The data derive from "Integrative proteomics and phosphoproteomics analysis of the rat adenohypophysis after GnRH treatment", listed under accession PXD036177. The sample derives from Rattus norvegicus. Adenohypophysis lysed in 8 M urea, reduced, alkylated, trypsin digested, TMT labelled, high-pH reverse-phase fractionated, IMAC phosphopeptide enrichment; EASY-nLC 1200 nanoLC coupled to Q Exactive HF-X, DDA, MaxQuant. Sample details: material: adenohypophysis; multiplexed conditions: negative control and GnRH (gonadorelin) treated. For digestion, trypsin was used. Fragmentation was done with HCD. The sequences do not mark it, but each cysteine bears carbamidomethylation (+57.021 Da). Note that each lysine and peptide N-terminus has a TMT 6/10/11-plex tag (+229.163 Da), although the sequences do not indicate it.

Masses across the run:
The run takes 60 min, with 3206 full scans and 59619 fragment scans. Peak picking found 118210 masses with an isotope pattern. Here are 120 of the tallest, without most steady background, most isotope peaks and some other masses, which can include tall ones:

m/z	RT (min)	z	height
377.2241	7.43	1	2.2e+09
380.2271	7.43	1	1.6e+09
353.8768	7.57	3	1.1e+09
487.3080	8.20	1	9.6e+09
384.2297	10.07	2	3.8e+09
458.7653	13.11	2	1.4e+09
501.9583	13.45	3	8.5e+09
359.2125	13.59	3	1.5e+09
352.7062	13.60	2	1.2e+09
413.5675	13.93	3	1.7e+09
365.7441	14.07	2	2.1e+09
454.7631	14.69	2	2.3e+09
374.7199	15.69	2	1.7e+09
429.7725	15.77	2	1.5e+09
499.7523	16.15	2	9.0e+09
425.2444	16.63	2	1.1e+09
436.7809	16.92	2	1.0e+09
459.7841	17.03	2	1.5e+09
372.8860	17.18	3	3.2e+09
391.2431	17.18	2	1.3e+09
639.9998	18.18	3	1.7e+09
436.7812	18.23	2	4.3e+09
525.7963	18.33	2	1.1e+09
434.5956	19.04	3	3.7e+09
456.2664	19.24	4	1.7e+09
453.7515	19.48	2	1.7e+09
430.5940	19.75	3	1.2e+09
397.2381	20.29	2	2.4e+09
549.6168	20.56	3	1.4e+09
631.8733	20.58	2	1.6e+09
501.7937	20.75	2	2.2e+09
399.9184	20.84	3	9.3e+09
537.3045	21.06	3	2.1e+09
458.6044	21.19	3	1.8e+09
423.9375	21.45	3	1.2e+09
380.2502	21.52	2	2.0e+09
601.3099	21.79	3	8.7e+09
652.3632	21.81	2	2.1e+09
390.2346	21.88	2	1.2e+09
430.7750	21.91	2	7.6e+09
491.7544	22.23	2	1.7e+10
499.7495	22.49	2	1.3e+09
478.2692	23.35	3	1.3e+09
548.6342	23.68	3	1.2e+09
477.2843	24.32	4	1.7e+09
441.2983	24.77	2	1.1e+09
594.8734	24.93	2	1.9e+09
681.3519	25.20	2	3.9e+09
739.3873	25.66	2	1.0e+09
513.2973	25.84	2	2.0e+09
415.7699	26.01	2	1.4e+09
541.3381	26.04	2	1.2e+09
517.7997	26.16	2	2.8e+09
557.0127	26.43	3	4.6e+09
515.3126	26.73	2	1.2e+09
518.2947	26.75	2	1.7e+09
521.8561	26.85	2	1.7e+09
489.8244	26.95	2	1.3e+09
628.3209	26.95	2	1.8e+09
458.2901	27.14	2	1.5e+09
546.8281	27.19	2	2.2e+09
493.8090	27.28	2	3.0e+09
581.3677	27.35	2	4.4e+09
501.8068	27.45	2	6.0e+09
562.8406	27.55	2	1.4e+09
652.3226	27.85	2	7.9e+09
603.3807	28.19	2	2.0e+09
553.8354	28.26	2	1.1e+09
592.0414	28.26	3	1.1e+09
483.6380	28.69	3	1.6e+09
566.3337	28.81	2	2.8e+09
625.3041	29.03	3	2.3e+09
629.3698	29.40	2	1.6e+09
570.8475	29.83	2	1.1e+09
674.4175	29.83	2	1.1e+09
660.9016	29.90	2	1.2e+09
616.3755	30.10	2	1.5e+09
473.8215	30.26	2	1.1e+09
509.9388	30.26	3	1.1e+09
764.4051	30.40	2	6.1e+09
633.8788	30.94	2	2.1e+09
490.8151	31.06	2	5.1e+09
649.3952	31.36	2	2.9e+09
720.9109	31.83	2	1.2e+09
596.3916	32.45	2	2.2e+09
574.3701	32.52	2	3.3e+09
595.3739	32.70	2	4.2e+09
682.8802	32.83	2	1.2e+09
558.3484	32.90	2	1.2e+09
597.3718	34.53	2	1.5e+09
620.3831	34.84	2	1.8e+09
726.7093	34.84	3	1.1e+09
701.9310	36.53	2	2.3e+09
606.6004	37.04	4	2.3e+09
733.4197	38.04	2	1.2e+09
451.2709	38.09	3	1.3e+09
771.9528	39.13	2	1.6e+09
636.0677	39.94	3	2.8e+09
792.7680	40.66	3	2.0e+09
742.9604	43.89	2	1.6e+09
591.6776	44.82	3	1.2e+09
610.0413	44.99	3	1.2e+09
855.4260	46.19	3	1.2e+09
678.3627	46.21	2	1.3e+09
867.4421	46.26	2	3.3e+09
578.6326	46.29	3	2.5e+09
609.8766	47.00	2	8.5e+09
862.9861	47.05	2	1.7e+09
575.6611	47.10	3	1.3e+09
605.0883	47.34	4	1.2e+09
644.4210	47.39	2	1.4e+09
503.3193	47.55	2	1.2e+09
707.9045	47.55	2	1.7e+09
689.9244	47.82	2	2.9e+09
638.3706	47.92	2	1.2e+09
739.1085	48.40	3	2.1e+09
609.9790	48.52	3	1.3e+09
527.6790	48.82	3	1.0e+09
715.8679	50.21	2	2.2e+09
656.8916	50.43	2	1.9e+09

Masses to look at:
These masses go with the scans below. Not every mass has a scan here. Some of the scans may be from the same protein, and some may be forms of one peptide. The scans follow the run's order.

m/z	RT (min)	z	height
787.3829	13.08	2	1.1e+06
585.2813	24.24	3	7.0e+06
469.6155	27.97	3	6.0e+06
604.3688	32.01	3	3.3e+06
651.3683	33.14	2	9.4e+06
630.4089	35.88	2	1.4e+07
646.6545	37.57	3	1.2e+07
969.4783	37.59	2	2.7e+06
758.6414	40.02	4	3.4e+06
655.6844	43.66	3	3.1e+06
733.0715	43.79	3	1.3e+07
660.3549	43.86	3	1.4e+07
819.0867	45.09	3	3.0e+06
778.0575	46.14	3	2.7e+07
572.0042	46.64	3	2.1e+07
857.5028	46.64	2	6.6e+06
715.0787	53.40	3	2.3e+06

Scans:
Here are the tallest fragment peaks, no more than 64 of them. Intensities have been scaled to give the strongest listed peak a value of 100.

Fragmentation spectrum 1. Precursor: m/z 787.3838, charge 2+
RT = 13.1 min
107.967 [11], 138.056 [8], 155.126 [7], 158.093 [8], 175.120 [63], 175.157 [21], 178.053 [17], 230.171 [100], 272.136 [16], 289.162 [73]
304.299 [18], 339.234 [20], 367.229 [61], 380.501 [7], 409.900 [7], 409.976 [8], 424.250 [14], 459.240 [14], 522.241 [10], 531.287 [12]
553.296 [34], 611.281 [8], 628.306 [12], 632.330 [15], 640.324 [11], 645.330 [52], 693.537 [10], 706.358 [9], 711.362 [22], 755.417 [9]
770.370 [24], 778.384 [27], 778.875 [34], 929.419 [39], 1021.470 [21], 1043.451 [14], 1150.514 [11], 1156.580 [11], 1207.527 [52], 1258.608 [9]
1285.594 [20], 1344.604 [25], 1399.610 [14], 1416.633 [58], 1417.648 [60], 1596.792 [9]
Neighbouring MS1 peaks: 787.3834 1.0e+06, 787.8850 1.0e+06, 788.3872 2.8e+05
Peptide matches: {"HGESAW[+31.9898]NLENR": "fairly high"}
Protein: Phosphoglycerate mutase 1 (Pgam1, P25113)
Labelled peaks: whole tag at 230.171 | y2 at 289.162 | y1 at 175.120 | b1 at 367.229 | y5 at 645.330 | y10 at 1207.527 | precursor-NH3++ at 778.875 | b3 at 553.296 | precursor-H2O++ at 778.384 | b5 at 711.362 | y8 at 1021.470 | b9 at 1285.594 | a1 at 339.234 | y2-NH3 at 272.136 | b2 at 424.250 | y4 at 531.287 | y5-NH3 at 628.306 | b4 at 640.324 | y9 at 1150.514 | b7++ at 522.241 | y1-NH3 at 158.093

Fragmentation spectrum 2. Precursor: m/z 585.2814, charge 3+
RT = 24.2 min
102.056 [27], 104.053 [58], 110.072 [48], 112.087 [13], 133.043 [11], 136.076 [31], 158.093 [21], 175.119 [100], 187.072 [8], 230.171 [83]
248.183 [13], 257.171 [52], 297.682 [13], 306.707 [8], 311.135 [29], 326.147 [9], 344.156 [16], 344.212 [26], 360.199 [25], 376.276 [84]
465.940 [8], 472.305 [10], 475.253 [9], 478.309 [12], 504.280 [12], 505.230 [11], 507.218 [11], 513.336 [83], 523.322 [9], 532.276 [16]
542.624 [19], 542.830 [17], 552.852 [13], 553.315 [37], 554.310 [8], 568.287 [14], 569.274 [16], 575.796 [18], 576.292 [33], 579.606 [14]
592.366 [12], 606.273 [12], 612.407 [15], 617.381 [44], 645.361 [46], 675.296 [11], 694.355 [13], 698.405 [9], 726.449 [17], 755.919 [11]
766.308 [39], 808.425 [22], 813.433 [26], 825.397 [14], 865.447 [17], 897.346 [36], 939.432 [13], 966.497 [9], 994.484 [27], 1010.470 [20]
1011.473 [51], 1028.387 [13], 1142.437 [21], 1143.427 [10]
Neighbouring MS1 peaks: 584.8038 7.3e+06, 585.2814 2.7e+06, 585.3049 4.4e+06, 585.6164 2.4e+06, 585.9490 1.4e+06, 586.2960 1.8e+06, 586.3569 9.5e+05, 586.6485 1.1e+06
Peptide matches: {"CDTCMMNVHK": "high"}
Protein: Protein kinase C beta type (Prkcb, P68403)
Labelled peaks: y1 at 376.276 | y2 at 513.336 | whole tag at 230.171 | M immonium at 104.053 | y2++ at 257.171 | H immonium at 110.072 | b4 at 766.308 | b5 at 897.346 | b7 at 1142.437 | y4 at 726.449 | y3 at 612.407 | precursor-NH3+++ at 579.606 | b6 at 1028.387 | b3 at 606.273 | C(cam) immonium at 133.043 | b2 at 505.230 | y3++ at 306.707
Probable second peptide in the scan: NMGLYGER (2+), giving y1 at 175.119 | b2 at 475.253 | b3 at 532.276 | b4 at 645.361 | y6 at 694.355 | b5 at 808.425 | y7 at 825.397 | b6 at 865.447 | b7 at 994.484

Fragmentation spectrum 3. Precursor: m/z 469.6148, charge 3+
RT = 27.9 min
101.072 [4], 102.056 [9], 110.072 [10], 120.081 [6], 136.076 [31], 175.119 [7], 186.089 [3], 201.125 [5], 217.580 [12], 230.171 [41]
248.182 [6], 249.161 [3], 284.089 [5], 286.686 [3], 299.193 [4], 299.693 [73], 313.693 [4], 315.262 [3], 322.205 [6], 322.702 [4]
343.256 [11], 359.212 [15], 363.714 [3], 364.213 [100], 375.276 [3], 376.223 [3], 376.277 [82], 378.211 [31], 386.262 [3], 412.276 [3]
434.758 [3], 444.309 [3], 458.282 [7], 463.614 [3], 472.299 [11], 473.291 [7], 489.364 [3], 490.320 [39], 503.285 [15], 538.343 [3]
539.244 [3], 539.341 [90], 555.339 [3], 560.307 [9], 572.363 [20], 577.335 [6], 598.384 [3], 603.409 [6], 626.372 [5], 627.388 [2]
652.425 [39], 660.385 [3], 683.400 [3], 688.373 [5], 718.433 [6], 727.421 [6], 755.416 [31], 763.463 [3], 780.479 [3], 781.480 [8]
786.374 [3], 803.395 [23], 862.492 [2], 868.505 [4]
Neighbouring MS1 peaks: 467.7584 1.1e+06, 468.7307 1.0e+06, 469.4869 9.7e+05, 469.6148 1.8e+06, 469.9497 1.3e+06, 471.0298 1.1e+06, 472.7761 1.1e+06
Peptide matches: {"IPDAEIYK": "high"}
Protein: Synaptojanin-2 (Synj2, O55207)
Labelled peaks: y2 at 539.341 | y1 at 376.277 | whole tag at 230.171 | y3 at 652.425 | b5 at 755.416 | Y immonium at 136.076 | b1 at 343.256 | E immonium at 102.056 | a5 at 727.421 | b4 at 626.372 | b6 at 868.505 | y4-H2O at 763.463 | b3 at 555.339 | a1 at 315.262 | precursor-H2O+++ at 463.614

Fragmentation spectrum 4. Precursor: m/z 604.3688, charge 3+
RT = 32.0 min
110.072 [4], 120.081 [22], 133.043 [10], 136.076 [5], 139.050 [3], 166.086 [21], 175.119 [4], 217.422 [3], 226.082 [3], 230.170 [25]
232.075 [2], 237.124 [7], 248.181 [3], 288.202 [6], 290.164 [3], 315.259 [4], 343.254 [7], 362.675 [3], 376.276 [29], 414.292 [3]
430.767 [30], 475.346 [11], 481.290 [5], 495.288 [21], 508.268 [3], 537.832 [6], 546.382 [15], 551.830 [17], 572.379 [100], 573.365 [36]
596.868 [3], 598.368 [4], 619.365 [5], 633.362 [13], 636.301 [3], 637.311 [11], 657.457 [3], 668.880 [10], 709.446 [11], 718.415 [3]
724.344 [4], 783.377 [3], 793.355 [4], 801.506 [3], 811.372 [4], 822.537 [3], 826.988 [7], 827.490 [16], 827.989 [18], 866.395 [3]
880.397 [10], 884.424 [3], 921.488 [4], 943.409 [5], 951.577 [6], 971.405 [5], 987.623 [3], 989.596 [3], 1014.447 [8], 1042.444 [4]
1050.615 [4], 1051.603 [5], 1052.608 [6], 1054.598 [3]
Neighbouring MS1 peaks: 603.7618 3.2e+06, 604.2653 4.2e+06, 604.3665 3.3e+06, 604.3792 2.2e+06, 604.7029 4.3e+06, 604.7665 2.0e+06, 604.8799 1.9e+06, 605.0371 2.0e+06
Peptide matches: {"KGTDELYAVK": "high"}
Protein: Protein kinase C beta type (Prkcb, P68403)
Labelled peaks: b4++ at 430.767 | y1 at 376.276 | whole tag at 230.170 | b5++ at 495.288 | b6++ at 551.830 | y3 at 546.382 | b7++ at 633.362 | y4 at 709.446 | y2 at 475.346 | b8++ at 668.880 | y6 at 951.577 | Y immonium at 136.076 | precursor-H2O+++ at 598.368 | b9++ at 718.415 | y5 at 822.537

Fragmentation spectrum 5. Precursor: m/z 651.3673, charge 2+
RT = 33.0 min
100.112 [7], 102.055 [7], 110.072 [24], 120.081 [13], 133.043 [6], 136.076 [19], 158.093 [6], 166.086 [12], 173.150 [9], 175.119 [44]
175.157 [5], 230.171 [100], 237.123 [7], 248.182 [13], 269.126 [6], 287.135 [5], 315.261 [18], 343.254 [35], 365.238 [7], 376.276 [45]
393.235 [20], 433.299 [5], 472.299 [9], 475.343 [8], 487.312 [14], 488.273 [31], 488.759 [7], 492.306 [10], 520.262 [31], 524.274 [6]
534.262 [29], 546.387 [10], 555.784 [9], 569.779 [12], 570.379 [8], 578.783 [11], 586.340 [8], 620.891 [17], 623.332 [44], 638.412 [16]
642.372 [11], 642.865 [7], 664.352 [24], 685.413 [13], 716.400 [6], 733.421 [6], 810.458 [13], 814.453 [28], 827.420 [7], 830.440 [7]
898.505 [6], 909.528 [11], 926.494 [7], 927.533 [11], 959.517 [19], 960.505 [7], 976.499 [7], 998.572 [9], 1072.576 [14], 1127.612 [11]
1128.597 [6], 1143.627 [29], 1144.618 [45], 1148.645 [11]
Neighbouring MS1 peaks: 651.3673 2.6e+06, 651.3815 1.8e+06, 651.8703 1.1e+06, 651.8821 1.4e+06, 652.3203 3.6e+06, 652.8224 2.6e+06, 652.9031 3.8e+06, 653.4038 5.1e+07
Peptide matches: {"LENVELAER": "high"}
Protein: Taxilin alpha (Txlna, B2GV14)
Labelled peaks: whole tag at 230.171 | y1 at 175.119 | b1 at 343.254 | y4 at 488.273 | b5 at 814.453 | a1 at 315.261 | b4 at 685.413 | precursor-H2O++ at 642.372 | b6-H2O at 909.528 | b6 at 927.533 | b8 at 1127.612 | b2 at 472.299 | b7 at 998.572 | b3 at 586.340 | E immonium at 102.055 | y7 at 830.440 | precursor-NH3++ at 642.865 | y1-NH3 at 158.093 | y6 at 716.400 | y2-NH3 at 287.135
Probable second peptide in the scan: YVGDYVK (2+), giving y1 at 376.276 | y2 at 475.343 | b2 at 492.306 | y3 at 638.412 | b4 at 664.352 | y5 at 810.458 | b5 at 827.420

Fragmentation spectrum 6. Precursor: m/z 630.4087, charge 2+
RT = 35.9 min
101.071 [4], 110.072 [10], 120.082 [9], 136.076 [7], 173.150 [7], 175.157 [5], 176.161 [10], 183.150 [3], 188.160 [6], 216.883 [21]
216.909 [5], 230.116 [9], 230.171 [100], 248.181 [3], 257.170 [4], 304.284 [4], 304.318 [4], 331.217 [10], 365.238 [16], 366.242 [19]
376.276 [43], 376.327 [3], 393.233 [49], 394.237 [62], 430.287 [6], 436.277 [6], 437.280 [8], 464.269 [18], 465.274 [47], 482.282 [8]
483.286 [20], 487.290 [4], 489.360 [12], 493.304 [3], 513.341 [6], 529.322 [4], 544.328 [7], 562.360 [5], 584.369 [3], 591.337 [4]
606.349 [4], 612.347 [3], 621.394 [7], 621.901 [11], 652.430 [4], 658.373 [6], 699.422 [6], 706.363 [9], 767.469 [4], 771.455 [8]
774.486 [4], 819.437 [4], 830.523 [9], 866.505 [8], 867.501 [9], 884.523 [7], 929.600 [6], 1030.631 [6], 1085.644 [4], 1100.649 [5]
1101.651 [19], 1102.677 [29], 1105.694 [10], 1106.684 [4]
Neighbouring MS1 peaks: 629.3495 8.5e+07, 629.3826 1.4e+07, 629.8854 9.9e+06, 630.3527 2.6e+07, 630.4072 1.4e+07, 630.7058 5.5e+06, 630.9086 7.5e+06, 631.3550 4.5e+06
Peptide matches: {"TVNNLLK": "high"}
Protein: HEAT repeat containing 5B (Heatr5b, A0ABK0LGW6)
Labelled peaks: whole tag at 230.171 | y1 at 376.276 | y2 at 489.360 | precursor-NH3++ at 621.901 | b1 at 331.217 | b6-NH3 at 867.501 | y5 at 830.523 | b5 at 771.455 | precursor-H2O++ at 621.394 | b3 at 544.328 | b4 at 658.373 | y6 at 929.600 | b2 at 430.287

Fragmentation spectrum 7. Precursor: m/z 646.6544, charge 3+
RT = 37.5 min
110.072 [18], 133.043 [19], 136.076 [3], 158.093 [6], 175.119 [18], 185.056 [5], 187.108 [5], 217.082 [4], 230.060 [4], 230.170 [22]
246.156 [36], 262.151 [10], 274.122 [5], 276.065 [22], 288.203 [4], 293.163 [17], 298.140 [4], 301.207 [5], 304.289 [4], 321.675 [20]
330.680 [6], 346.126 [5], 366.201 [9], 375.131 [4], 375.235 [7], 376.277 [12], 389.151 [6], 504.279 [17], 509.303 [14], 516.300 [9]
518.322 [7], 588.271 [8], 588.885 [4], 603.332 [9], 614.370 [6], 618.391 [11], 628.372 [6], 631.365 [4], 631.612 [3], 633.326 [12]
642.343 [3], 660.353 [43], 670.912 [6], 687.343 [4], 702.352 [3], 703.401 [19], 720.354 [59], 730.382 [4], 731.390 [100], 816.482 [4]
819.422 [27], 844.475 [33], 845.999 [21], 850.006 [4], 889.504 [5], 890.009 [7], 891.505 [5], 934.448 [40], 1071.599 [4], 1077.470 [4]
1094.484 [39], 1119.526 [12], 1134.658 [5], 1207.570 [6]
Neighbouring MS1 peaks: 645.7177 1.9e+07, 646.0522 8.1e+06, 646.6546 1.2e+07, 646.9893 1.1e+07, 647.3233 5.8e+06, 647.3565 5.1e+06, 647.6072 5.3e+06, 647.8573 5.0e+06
Peptide matches: {"ASQSGALCDVSEELSR": "high"}
Protein: Taxilin alpha (Txlna, B2GV14)
Labelled peaks: b6 at 731.390 | y6 at 720.354 | b5 at 660.353 | y8 at 934.448 | y9 at 1094.484 | b7 at 844.475 | y7 at 819.422 | whole tag at 230.170 | int CD at 276.065 | C(cam) immonium at 133.043 | y1 at 175.119 | y4 at 504.279 | b9 at 1119.526 | y5 at 633.326 | y2 at 262.151 | b4 at 603.332 | b3 at 516.300 | y3 at 375.235 | int LCD at 389.151 | y1-NH3 at 158.093 | y10 at 1207.570 | b1 at 301.207 | int VS at 187.108 | int LC at 274.122 | int SEE at 346.126 | a7 at 816.482 | int CDV at 375.131 | int SE at 217.082 | y6-H2O at 702.352 | b5-H2O at 642.343

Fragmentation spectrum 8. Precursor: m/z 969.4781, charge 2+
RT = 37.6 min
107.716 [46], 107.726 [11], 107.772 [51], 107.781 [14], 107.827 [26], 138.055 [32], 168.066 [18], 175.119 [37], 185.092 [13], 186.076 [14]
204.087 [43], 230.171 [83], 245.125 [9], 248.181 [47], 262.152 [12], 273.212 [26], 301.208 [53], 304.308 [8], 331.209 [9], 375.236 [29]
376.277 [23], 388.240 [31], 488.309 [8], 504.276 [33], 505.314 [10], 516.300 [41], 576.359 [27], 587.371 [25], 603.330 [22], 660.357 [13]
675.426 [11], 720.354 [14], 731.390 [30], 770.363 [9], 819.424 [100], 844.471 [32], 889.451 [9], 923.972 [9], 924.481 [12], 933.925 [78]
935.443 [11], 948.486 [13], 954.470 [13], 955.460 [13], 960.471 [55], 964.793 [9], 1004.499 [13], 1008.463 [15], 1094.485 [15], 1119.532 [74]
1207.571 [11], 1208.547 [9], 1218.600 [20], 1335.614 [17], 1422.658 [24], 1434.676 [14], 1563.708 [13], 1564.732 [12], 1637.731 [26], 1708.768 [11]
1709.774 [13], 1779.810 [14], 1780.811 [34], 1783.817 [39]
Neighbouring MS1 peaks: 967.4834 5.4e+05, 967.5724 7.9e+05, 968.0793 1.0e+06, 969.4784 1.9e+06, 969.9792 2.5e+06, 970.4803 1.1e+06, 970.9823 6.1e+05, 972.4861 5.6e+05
The same neutral mass as scan 7, in a different charge state and at about the same time. Recurring here: scan 7's y1, y2, y3, y4, y6, y7, y9 and y10.
Peptide matches: {"ASQSGALCDVSEELSR": "high"}
Protein: Taxilin alpha (Txlna, B2GV14)
Labelled peaks: y7 at 819.424 | whole tag at 230.171 | b9 at 1119.532 | precursor-H2O++ at 960.471 | b1 at 301.208 | b3 at 516.300 | y1 at 175.119 | y4 at 504.276 | b7 at 844.471 | b2 at 388.240 | b6 at 731.390 | y3 at 375.236 | y15 at 1637.731 | a1 at 273.212 | y13 at 1422.658 | b4 at 603.330 | b10 at 1218.600 | y12 at 1335.614 | y9 at 1094.485 | y6 at 720.354 | b12 at 1434.676 | b13 at 1563.708 | b5 at 660.357 | b8 at 1004.499 | y2 at 262.152 | y10 at 1207.571 | y2-NH3 at 245.125 | a3 at 488.309

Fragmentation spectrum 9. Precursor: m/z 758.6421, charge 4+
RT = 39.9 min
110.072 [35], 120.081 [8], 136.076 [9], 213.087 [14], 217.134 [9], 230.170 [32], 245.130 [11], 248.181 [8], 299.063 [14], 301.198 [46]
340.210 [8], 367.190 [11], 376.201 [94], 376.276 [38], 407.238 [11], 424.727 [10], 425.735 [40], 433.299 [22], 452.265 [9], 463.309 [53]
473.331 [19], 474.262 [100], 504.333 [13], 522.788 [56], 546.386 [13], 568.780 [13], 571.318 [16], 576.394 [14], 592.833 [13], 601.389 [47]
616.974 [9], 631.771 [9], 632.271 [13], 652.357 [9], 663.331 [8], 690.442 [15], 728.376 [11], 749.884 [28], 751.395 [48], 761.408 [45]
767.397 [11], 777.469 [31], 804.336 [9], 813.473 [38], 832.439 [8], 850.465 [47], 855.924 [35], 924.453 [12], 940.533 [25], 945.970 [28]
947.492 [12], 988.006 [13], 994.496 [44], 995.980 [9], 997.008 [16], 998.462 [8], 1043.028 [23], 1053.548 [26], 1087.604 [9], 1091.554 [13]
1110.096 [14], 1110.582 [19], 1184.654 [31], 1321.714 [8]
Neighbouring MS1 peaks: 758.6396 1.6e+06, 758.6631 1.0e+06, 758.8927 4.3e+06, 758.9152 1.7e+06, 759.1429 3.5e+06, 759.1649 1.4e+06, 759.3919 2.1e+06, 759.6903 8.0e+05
Peptide matches: {"RSYDVPPPPMEPDHPFYSNISK": "high"}
Protein: Phosphoglycerate mutase 1 (Pgam1, P25113)
Labelled peaks: b6++ at 474.262 | b4++ at 376.201 | b7++ at 522.788 | y2 at 463.309 | b4 at 751.395 | b5 at 850.465 | y15++ at 994.496 | b5++ at 425.735 | y1 at 376.276 | b13++ at 855.924 | H immonium at 110.072 | whole tag at 230.170 | y5 at 777.469 | y8 at 1184.654 | b11++ at 749.884 | y14++ at 945.970 | y6 at 940.533 | y16++ at 1043.028 | b8++ at 571.318 | y4 at 690.442 | y3 at 576.394 | int PD at 213.087 | y8++ at 592.833 | y17++ at 1091.554 | b14++ at 924.453 | y11++ at 767.397 | int PF at 245.130 | Y immonium at 136.076 | y7 at 1087.604 | int PF-CO at 217.134 | y9-H2O++ at 652.357 | y15+++ at 663.331 | y9 at 1321.714 | F immonium at 120.081

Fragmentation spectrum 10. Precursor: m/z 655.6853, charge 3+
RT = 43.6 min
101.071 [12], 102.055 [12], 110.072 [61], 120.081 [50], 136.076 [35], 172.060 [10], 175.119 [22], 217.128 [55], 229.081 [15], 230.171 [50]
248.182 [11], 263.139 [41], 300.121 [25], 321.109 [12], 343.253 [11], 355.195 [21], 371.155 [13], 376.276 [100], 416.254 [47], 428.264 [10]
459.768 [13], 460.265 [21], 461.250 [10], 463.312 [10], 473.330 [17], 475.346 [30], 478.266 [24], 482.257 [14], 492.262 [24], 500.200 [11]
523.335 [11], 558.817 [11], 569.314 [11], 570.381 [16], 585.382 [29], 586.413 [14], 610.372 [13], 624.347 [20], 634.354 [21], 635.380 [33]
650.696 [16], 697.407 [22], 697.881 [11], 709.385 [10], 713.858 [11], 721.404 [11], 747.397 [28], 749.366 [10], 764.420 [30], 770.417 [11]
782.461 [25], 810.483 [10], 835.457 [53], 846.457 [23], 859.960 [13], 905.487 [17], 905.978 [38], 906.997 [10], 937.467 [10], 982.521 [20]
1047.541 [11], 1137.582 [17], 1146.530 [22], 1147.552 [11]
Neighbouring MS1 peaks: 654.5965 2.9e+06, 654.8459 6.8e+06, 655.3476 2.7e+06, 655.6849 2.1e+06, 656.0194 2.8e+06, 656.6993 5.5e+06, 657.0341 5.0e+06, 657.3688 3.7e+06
Peptide matches: {"LQM[+15.9949]LDHFAECVK": "high"}
Protein: HEAT repeat containing 5B (Heatr5b, A0ABK0LGW6)
Labelled peaks: y1 at 376.276 | H immonium at 110.072 | y5 at 835.457 | F immonium at 120.081 | whole tag at 230.171 | y3 at 635.380 | y2 at 475.346 | y4 at 764.420 | y4-NH3 at 747.397 | b5-CH4SO at 782.461 | b6++ at 492.262 | b5 at 846.457 | precursor-CH4SO+++ at 634.354 | y6 at 982.521 | Q immonium at 101.071 | E immonium at 102.055 | b1 at 343.253

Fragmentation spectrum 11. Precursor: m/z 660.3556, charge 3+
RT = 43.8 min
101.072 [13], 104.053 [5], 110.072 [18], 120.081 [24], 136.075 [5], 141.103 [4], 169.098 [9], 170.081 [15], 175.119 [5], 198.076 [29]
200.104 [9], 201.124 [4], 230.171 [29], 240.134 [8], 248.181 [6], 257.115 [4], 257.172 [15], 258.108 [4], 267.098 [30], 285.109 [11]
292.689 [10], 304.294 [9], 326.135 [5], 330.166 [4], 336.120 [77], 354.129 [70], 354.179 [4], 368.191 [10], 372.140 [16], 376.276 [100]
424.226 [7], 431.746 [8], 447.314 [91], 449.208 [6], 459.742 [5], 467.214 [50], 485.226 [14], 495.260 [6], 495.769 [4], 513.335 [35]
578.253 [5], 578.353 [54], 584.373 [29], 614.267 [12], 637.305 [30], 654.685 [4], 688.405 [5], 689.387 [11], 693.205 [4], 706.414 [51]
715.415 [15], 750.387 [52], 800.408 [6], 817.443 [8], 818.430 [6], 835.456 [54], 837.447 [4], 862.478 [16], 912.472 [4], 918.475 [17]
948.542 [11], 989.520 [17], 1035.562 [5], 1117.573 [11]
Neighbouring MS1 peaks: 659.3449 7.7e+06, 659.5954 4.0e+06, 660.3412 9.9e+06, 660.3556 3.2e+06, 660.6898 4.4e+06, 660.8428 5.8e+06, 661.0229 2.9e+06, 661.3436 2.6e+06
Peptide matches: {"YEDIPAAQFMAHK": "high"}
Protein: Kelch-like ECH-associated protein 1 (Keap1, P57790)
Labelled peaks: y1 at 376.276 | b4 at 750.387 | y2 at 513.335 | b3 at 637.305 | y3 at 584.373 | whole tag at 230.171 | F immonium at 120.081 | H immonium at 110.072 | b7 at 989.520 | b6 at 918.475 | y5 at 862.478 | y4 at 715.415 | y2++ at 257.172 | Q immonium at 101.072 | b8 at 1117.573 | int PAAQ at 368.191 | y3++ at 292.689 | int PAA at 240.134 | y5++ at 431.746 | Y immonium at 136.075 | M immonium at 104.053 | y6++ at 495.769 | precursor-NH3+++ at 654.685

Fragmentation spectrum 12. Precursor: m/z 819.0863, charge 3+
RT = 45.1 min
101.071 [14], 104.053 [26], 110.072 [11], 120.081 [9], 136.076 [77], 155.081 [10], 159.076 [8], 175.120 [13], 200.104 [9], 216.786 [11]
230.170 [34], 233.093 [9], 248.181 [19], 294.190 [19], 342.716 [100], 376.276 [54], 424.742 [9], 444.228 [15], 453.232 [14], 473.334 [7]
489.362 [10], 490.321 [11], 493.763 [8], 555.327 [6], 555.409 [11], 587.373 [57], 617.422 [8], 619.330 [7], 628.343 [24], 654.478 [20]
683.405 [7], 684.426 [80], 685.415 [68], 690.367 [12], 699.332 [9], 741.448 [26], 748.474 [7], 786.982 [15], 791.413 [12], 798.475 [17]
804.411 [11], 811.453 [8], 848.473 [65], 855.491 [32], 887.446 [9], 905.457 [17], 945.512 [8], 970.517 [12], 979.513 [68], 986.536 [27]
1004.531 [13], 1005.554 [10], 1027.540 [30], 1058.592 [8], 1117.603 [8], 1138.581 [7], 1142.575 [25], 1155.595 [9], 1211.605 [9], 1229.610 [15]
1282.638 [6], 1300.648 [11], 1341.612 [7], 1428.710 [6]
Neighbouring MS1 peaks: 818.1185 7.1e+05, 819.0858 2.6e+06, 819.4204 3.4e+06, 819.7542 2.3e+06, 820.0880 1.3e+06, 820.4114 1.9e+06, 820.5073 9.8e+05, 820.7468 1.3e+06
Peptide matches: {"LGGLDYMYSAQGN[+0.9840]GGGPPNK": "high"}
Protein: N-terminal kinase-like protein (Scyl1, Q5M9F8)
Labelled peaks: y4++ at 342.716 | y4 at 684.426 | Y immonium at 136.076 | b7 at 979.513 | b5 at 685.415 | b6 at 848.473 | y3 at 587.373 | y1 at 376.276 | whole tag at 230.170 | y7 at 855.491 | y9 at 1027.540 | y5 at 741.448 | M immonium at 104.053 | b8 at 1142.575 | y3++ at 294.190 | y6 at 798.475 | b9 at 1229.610 | Q immonium at 101.071 | y8 at 970.517 | b10 at 1300.648 | y2 at 490.321 | int GP at 155.081 | b9-H2O at 1211.605 | int AQ at 200.104 | y10 at 1155.595 | int SA at 159.076 | y10-NH3 at 1138.581 | b10-H2O at 1282.638 | b11 at 1428.710

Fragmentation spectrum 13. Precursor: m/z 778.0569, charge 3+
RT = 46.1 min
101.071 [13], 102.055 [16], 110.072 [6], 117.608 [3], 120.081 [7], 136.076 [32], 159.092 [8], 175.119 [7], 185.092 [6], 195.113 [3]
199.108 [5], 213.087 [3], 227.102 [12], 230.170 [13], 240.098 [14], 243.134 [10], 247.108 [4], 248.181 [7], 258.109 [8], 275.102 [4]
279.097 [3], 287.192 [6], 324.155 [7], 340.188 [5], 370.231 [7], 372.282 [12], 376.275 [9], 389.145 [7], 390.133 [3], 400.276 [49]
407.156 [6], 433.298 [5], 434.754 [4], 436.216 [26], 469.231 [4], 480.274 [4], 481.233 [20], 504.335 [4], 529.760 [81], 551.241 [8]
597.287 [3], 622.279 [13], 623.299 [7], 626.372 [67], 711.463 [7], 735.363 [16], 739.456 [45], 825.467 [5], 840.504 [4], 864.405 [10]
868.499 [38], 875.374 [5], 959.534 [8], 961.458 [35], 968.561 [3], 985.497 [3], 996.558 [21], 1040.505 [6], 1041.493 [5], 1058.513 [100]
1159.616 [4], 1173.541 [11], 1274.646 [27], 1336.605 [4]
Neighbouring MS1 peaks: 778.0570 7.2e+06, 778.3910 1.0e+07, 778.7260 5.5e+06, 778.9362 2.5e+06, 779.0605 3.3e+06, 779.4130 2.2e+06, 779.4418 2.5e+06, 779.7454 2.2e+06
Peptide matches: {"GIPELEQYDPPELADSSSR": "high"}
Protein: N-terminal kinase-like protein (Scyl1, Q5M9F8)
Labelled peaks: y10 at 1058.513 | y10++ at 529.760 | b4 at 626.372 | b2 at 400.276 | b5 at 739.456 | b6 at 868.499 | y9 at 961.458 | Y immonium at 136.076 | b9 at 1274.646 | y4 at 436.216 | b7 at 996.558 | y9++ at 481.233 | E immonium at 102.055 | y7 at 735.363 | int EQ-H2O at 240.098 | whole tag at 230.170 | Q immonium at 101.071 | y6 at 622.279 | a2 at 372.282 | int PE at 227.102 | y11 at 1173.541 | y8 at 864.405 | int EL at 243.134 | y5 at 551.241 | int EQ at 258.109 | a5 at 711.463 | int PPELAD at 623.299 | y1 at 175.119 | int PPE at 324.155 | b1 at 287.192 | int QYD at 407.156 | y10-H2O at 1040.505 | int DP-CO at 185.092 | int IPE at 340.188 | y10-NH3 at 1041.493 | int PE-CO at 199.108 | a6 at 840.504 | int PELE at 469.231 | b8 at 1159.616 | y12 at 1336.605 | int PELEQ at 597.287 | int PP at 195.113 | a7 at 968.561 | int DP at 213.087 | int YD at 279.097

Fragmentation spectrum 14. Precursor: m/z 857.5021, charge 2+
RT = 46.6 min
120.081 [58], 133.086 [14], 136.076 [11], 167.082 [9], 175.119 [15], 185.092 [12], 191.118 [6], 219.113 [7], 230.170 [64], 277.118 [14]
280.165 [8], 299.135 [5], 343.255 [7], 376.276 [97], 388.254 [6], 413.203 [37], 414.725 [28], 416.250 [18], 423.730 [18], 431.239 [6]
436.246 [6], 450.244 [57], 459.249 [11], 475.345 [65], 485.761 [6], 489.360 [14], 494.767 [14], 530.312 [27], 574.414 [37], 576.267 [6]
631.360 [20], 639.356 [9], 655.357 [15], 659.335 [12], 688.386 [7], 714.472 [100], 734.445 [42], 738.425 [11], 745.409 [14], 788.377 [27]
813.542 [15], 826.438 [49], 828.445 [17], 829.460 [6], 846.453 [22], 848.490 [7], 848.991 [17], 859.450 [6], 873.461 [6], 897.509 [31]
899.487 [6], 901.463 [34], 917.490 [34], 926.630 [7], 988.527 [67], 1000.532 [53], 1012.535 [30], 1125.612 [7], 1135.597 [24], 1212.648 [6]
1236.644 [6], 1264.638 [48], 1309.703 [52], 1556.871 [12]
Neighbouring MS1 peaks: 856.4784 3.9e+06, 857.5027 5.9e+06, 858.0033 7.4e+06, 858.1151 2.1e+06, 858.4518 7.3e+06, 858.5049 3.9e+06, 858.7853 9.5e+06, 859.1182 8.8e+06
Peptide matches: {"WNEEIVPQIK": "high"}
Protein: Phosphoglycerate mutase 1 (Pgam1, P25113)
Labelled peaks: y4 at 714.472 | y1 at 376.276 | whole tag at 230.170 | b6 at 1000.532 | b5 at 901.463 | b4 at 788.377 | b1 at 416.250 | precursor-NH3++ at 848.991 | y5 at 813.542 | y2 at 489.360 | b3 at 659.335 | precursor-H2O++ at 848.490 | y6 at 926.630 | a1 at 388.254

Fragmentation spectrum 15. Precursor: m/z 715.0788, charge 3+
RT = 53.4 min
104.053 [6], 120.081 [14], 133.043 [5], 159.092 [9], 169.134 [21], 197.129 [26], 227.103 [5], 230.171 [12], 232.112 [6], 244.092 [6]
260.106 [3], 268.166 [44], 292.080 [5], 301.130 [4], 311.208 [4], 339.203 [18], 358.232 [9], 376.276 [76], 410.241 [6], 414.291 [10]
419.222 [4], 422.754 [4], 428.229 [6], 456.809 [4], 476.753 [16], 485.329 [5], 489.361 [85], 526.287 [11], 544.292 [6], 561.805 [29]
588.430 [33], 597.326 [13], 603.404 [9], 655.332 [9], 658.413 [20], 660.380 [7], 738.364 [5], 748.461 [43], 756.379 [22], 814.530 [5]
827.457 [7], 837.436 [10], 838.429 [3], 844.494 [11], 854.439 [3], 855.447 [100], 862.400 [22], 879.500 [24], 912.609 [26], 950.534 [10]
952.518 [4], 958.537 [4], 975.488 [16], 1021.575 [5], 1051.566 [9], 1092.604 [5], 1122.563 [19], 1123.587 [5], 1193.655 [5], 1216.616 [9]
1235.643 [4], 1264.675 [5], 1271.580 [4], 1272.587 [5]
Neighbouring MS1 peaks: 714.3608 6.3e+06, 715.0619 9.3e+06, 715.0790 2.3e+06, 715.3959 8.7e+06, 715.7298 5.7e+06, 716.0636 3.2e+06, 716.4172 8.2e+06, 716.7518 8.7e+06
Peptide matches: {"ALPFWNEEIVPQ[+0.9840]IK": "high"}
Protein: Phosphoglycerate mutase 1 (Pgam1, P25113)
Labelled peaks: y2 at 489.361 | y1 at 376.276 | b4 at 658.413 | F immonium at 120.081 | whole tag at 230.171 | b5 at 844.494 | b2 at 414.291 | W immonium at 159.092 | b8 at 1216.616 | y4++ at 358.232 | int LPFW at 544.292 | y5 at 814.530 | b6 at 958.537

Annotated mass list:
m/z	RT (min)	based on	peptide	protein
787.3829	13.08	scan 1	HGESAW[+31.9898]NLENR	Pgam1
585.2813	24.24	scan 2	CDTCMMNVHK	Prkcb
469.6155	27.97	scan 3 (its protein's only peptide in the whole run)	IPDAEIYK	Synj2 (rests on one peptide)
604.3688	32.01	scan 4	KGTDELYAVK	Prkcb
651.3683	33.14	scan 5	LENVELAER	Txlna
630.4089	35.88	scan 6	TVNNLLK	Heatr5b
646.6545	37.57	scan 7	ASQSGALCDVSEELSR	Txlna
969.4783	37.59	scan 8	ASQSGALCDVSEELSR	Txlna
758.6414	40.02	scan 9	RSYDVPPPPMEPDHPFYSNISK	Pgam1
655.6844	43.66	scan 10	LQM[+15.9949]LDHFAECVK	Heatr5b
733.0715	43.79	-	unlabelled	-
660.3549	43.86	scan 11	YEDIPAAQFMAHK	Keap1
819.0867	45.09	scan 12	LGGLDYMYSAQGN[+0.9840]GGGPPNK	Scyl1
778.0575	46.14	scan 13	GIPELEQYDPPELADSSSR	Scyl1
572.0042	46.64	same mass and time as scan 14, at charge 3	WNEEIVPQIK	Pgam1
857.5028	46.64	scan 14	WNEEIVPQIK	Pgam1
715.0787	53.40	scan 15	ALPFWNEEIVPQ[+0.9840]IK	Pgam1

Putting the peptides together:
- Scans 1, 9, 14 and 15: 4 peptides of Phosphoglycerate mutase 1 (Pgam1, P25113). These scans cover residues 11-21, 117-138 and 163-176 of its 254 residues.
- Scans 2 and 4: 2 peptides of Protein kinase C beta type (Prkcb, P68403). These scans cover residues 132-141 and 362-371 of its 671 residues.
- Scans 5, 7 and 8: 2 peptides of Taxilin alpha (Txlna, B2GV14). These scans cover residues 61-76 and 300-308 of its 557 residues.
- Scans 6 and 10: 2 peptides of HEAT repeat containing 5B (Heatr5b, A0ABK0LGW6). These scans cover residues 145-151 and 809-820 of its 2078 residues.
- Scans 12 and 13: 2 peptides of N-terminal kinase-like protein (Scyl1, Q5M9F8). These scans cover residues 157-195 of its 807 residues.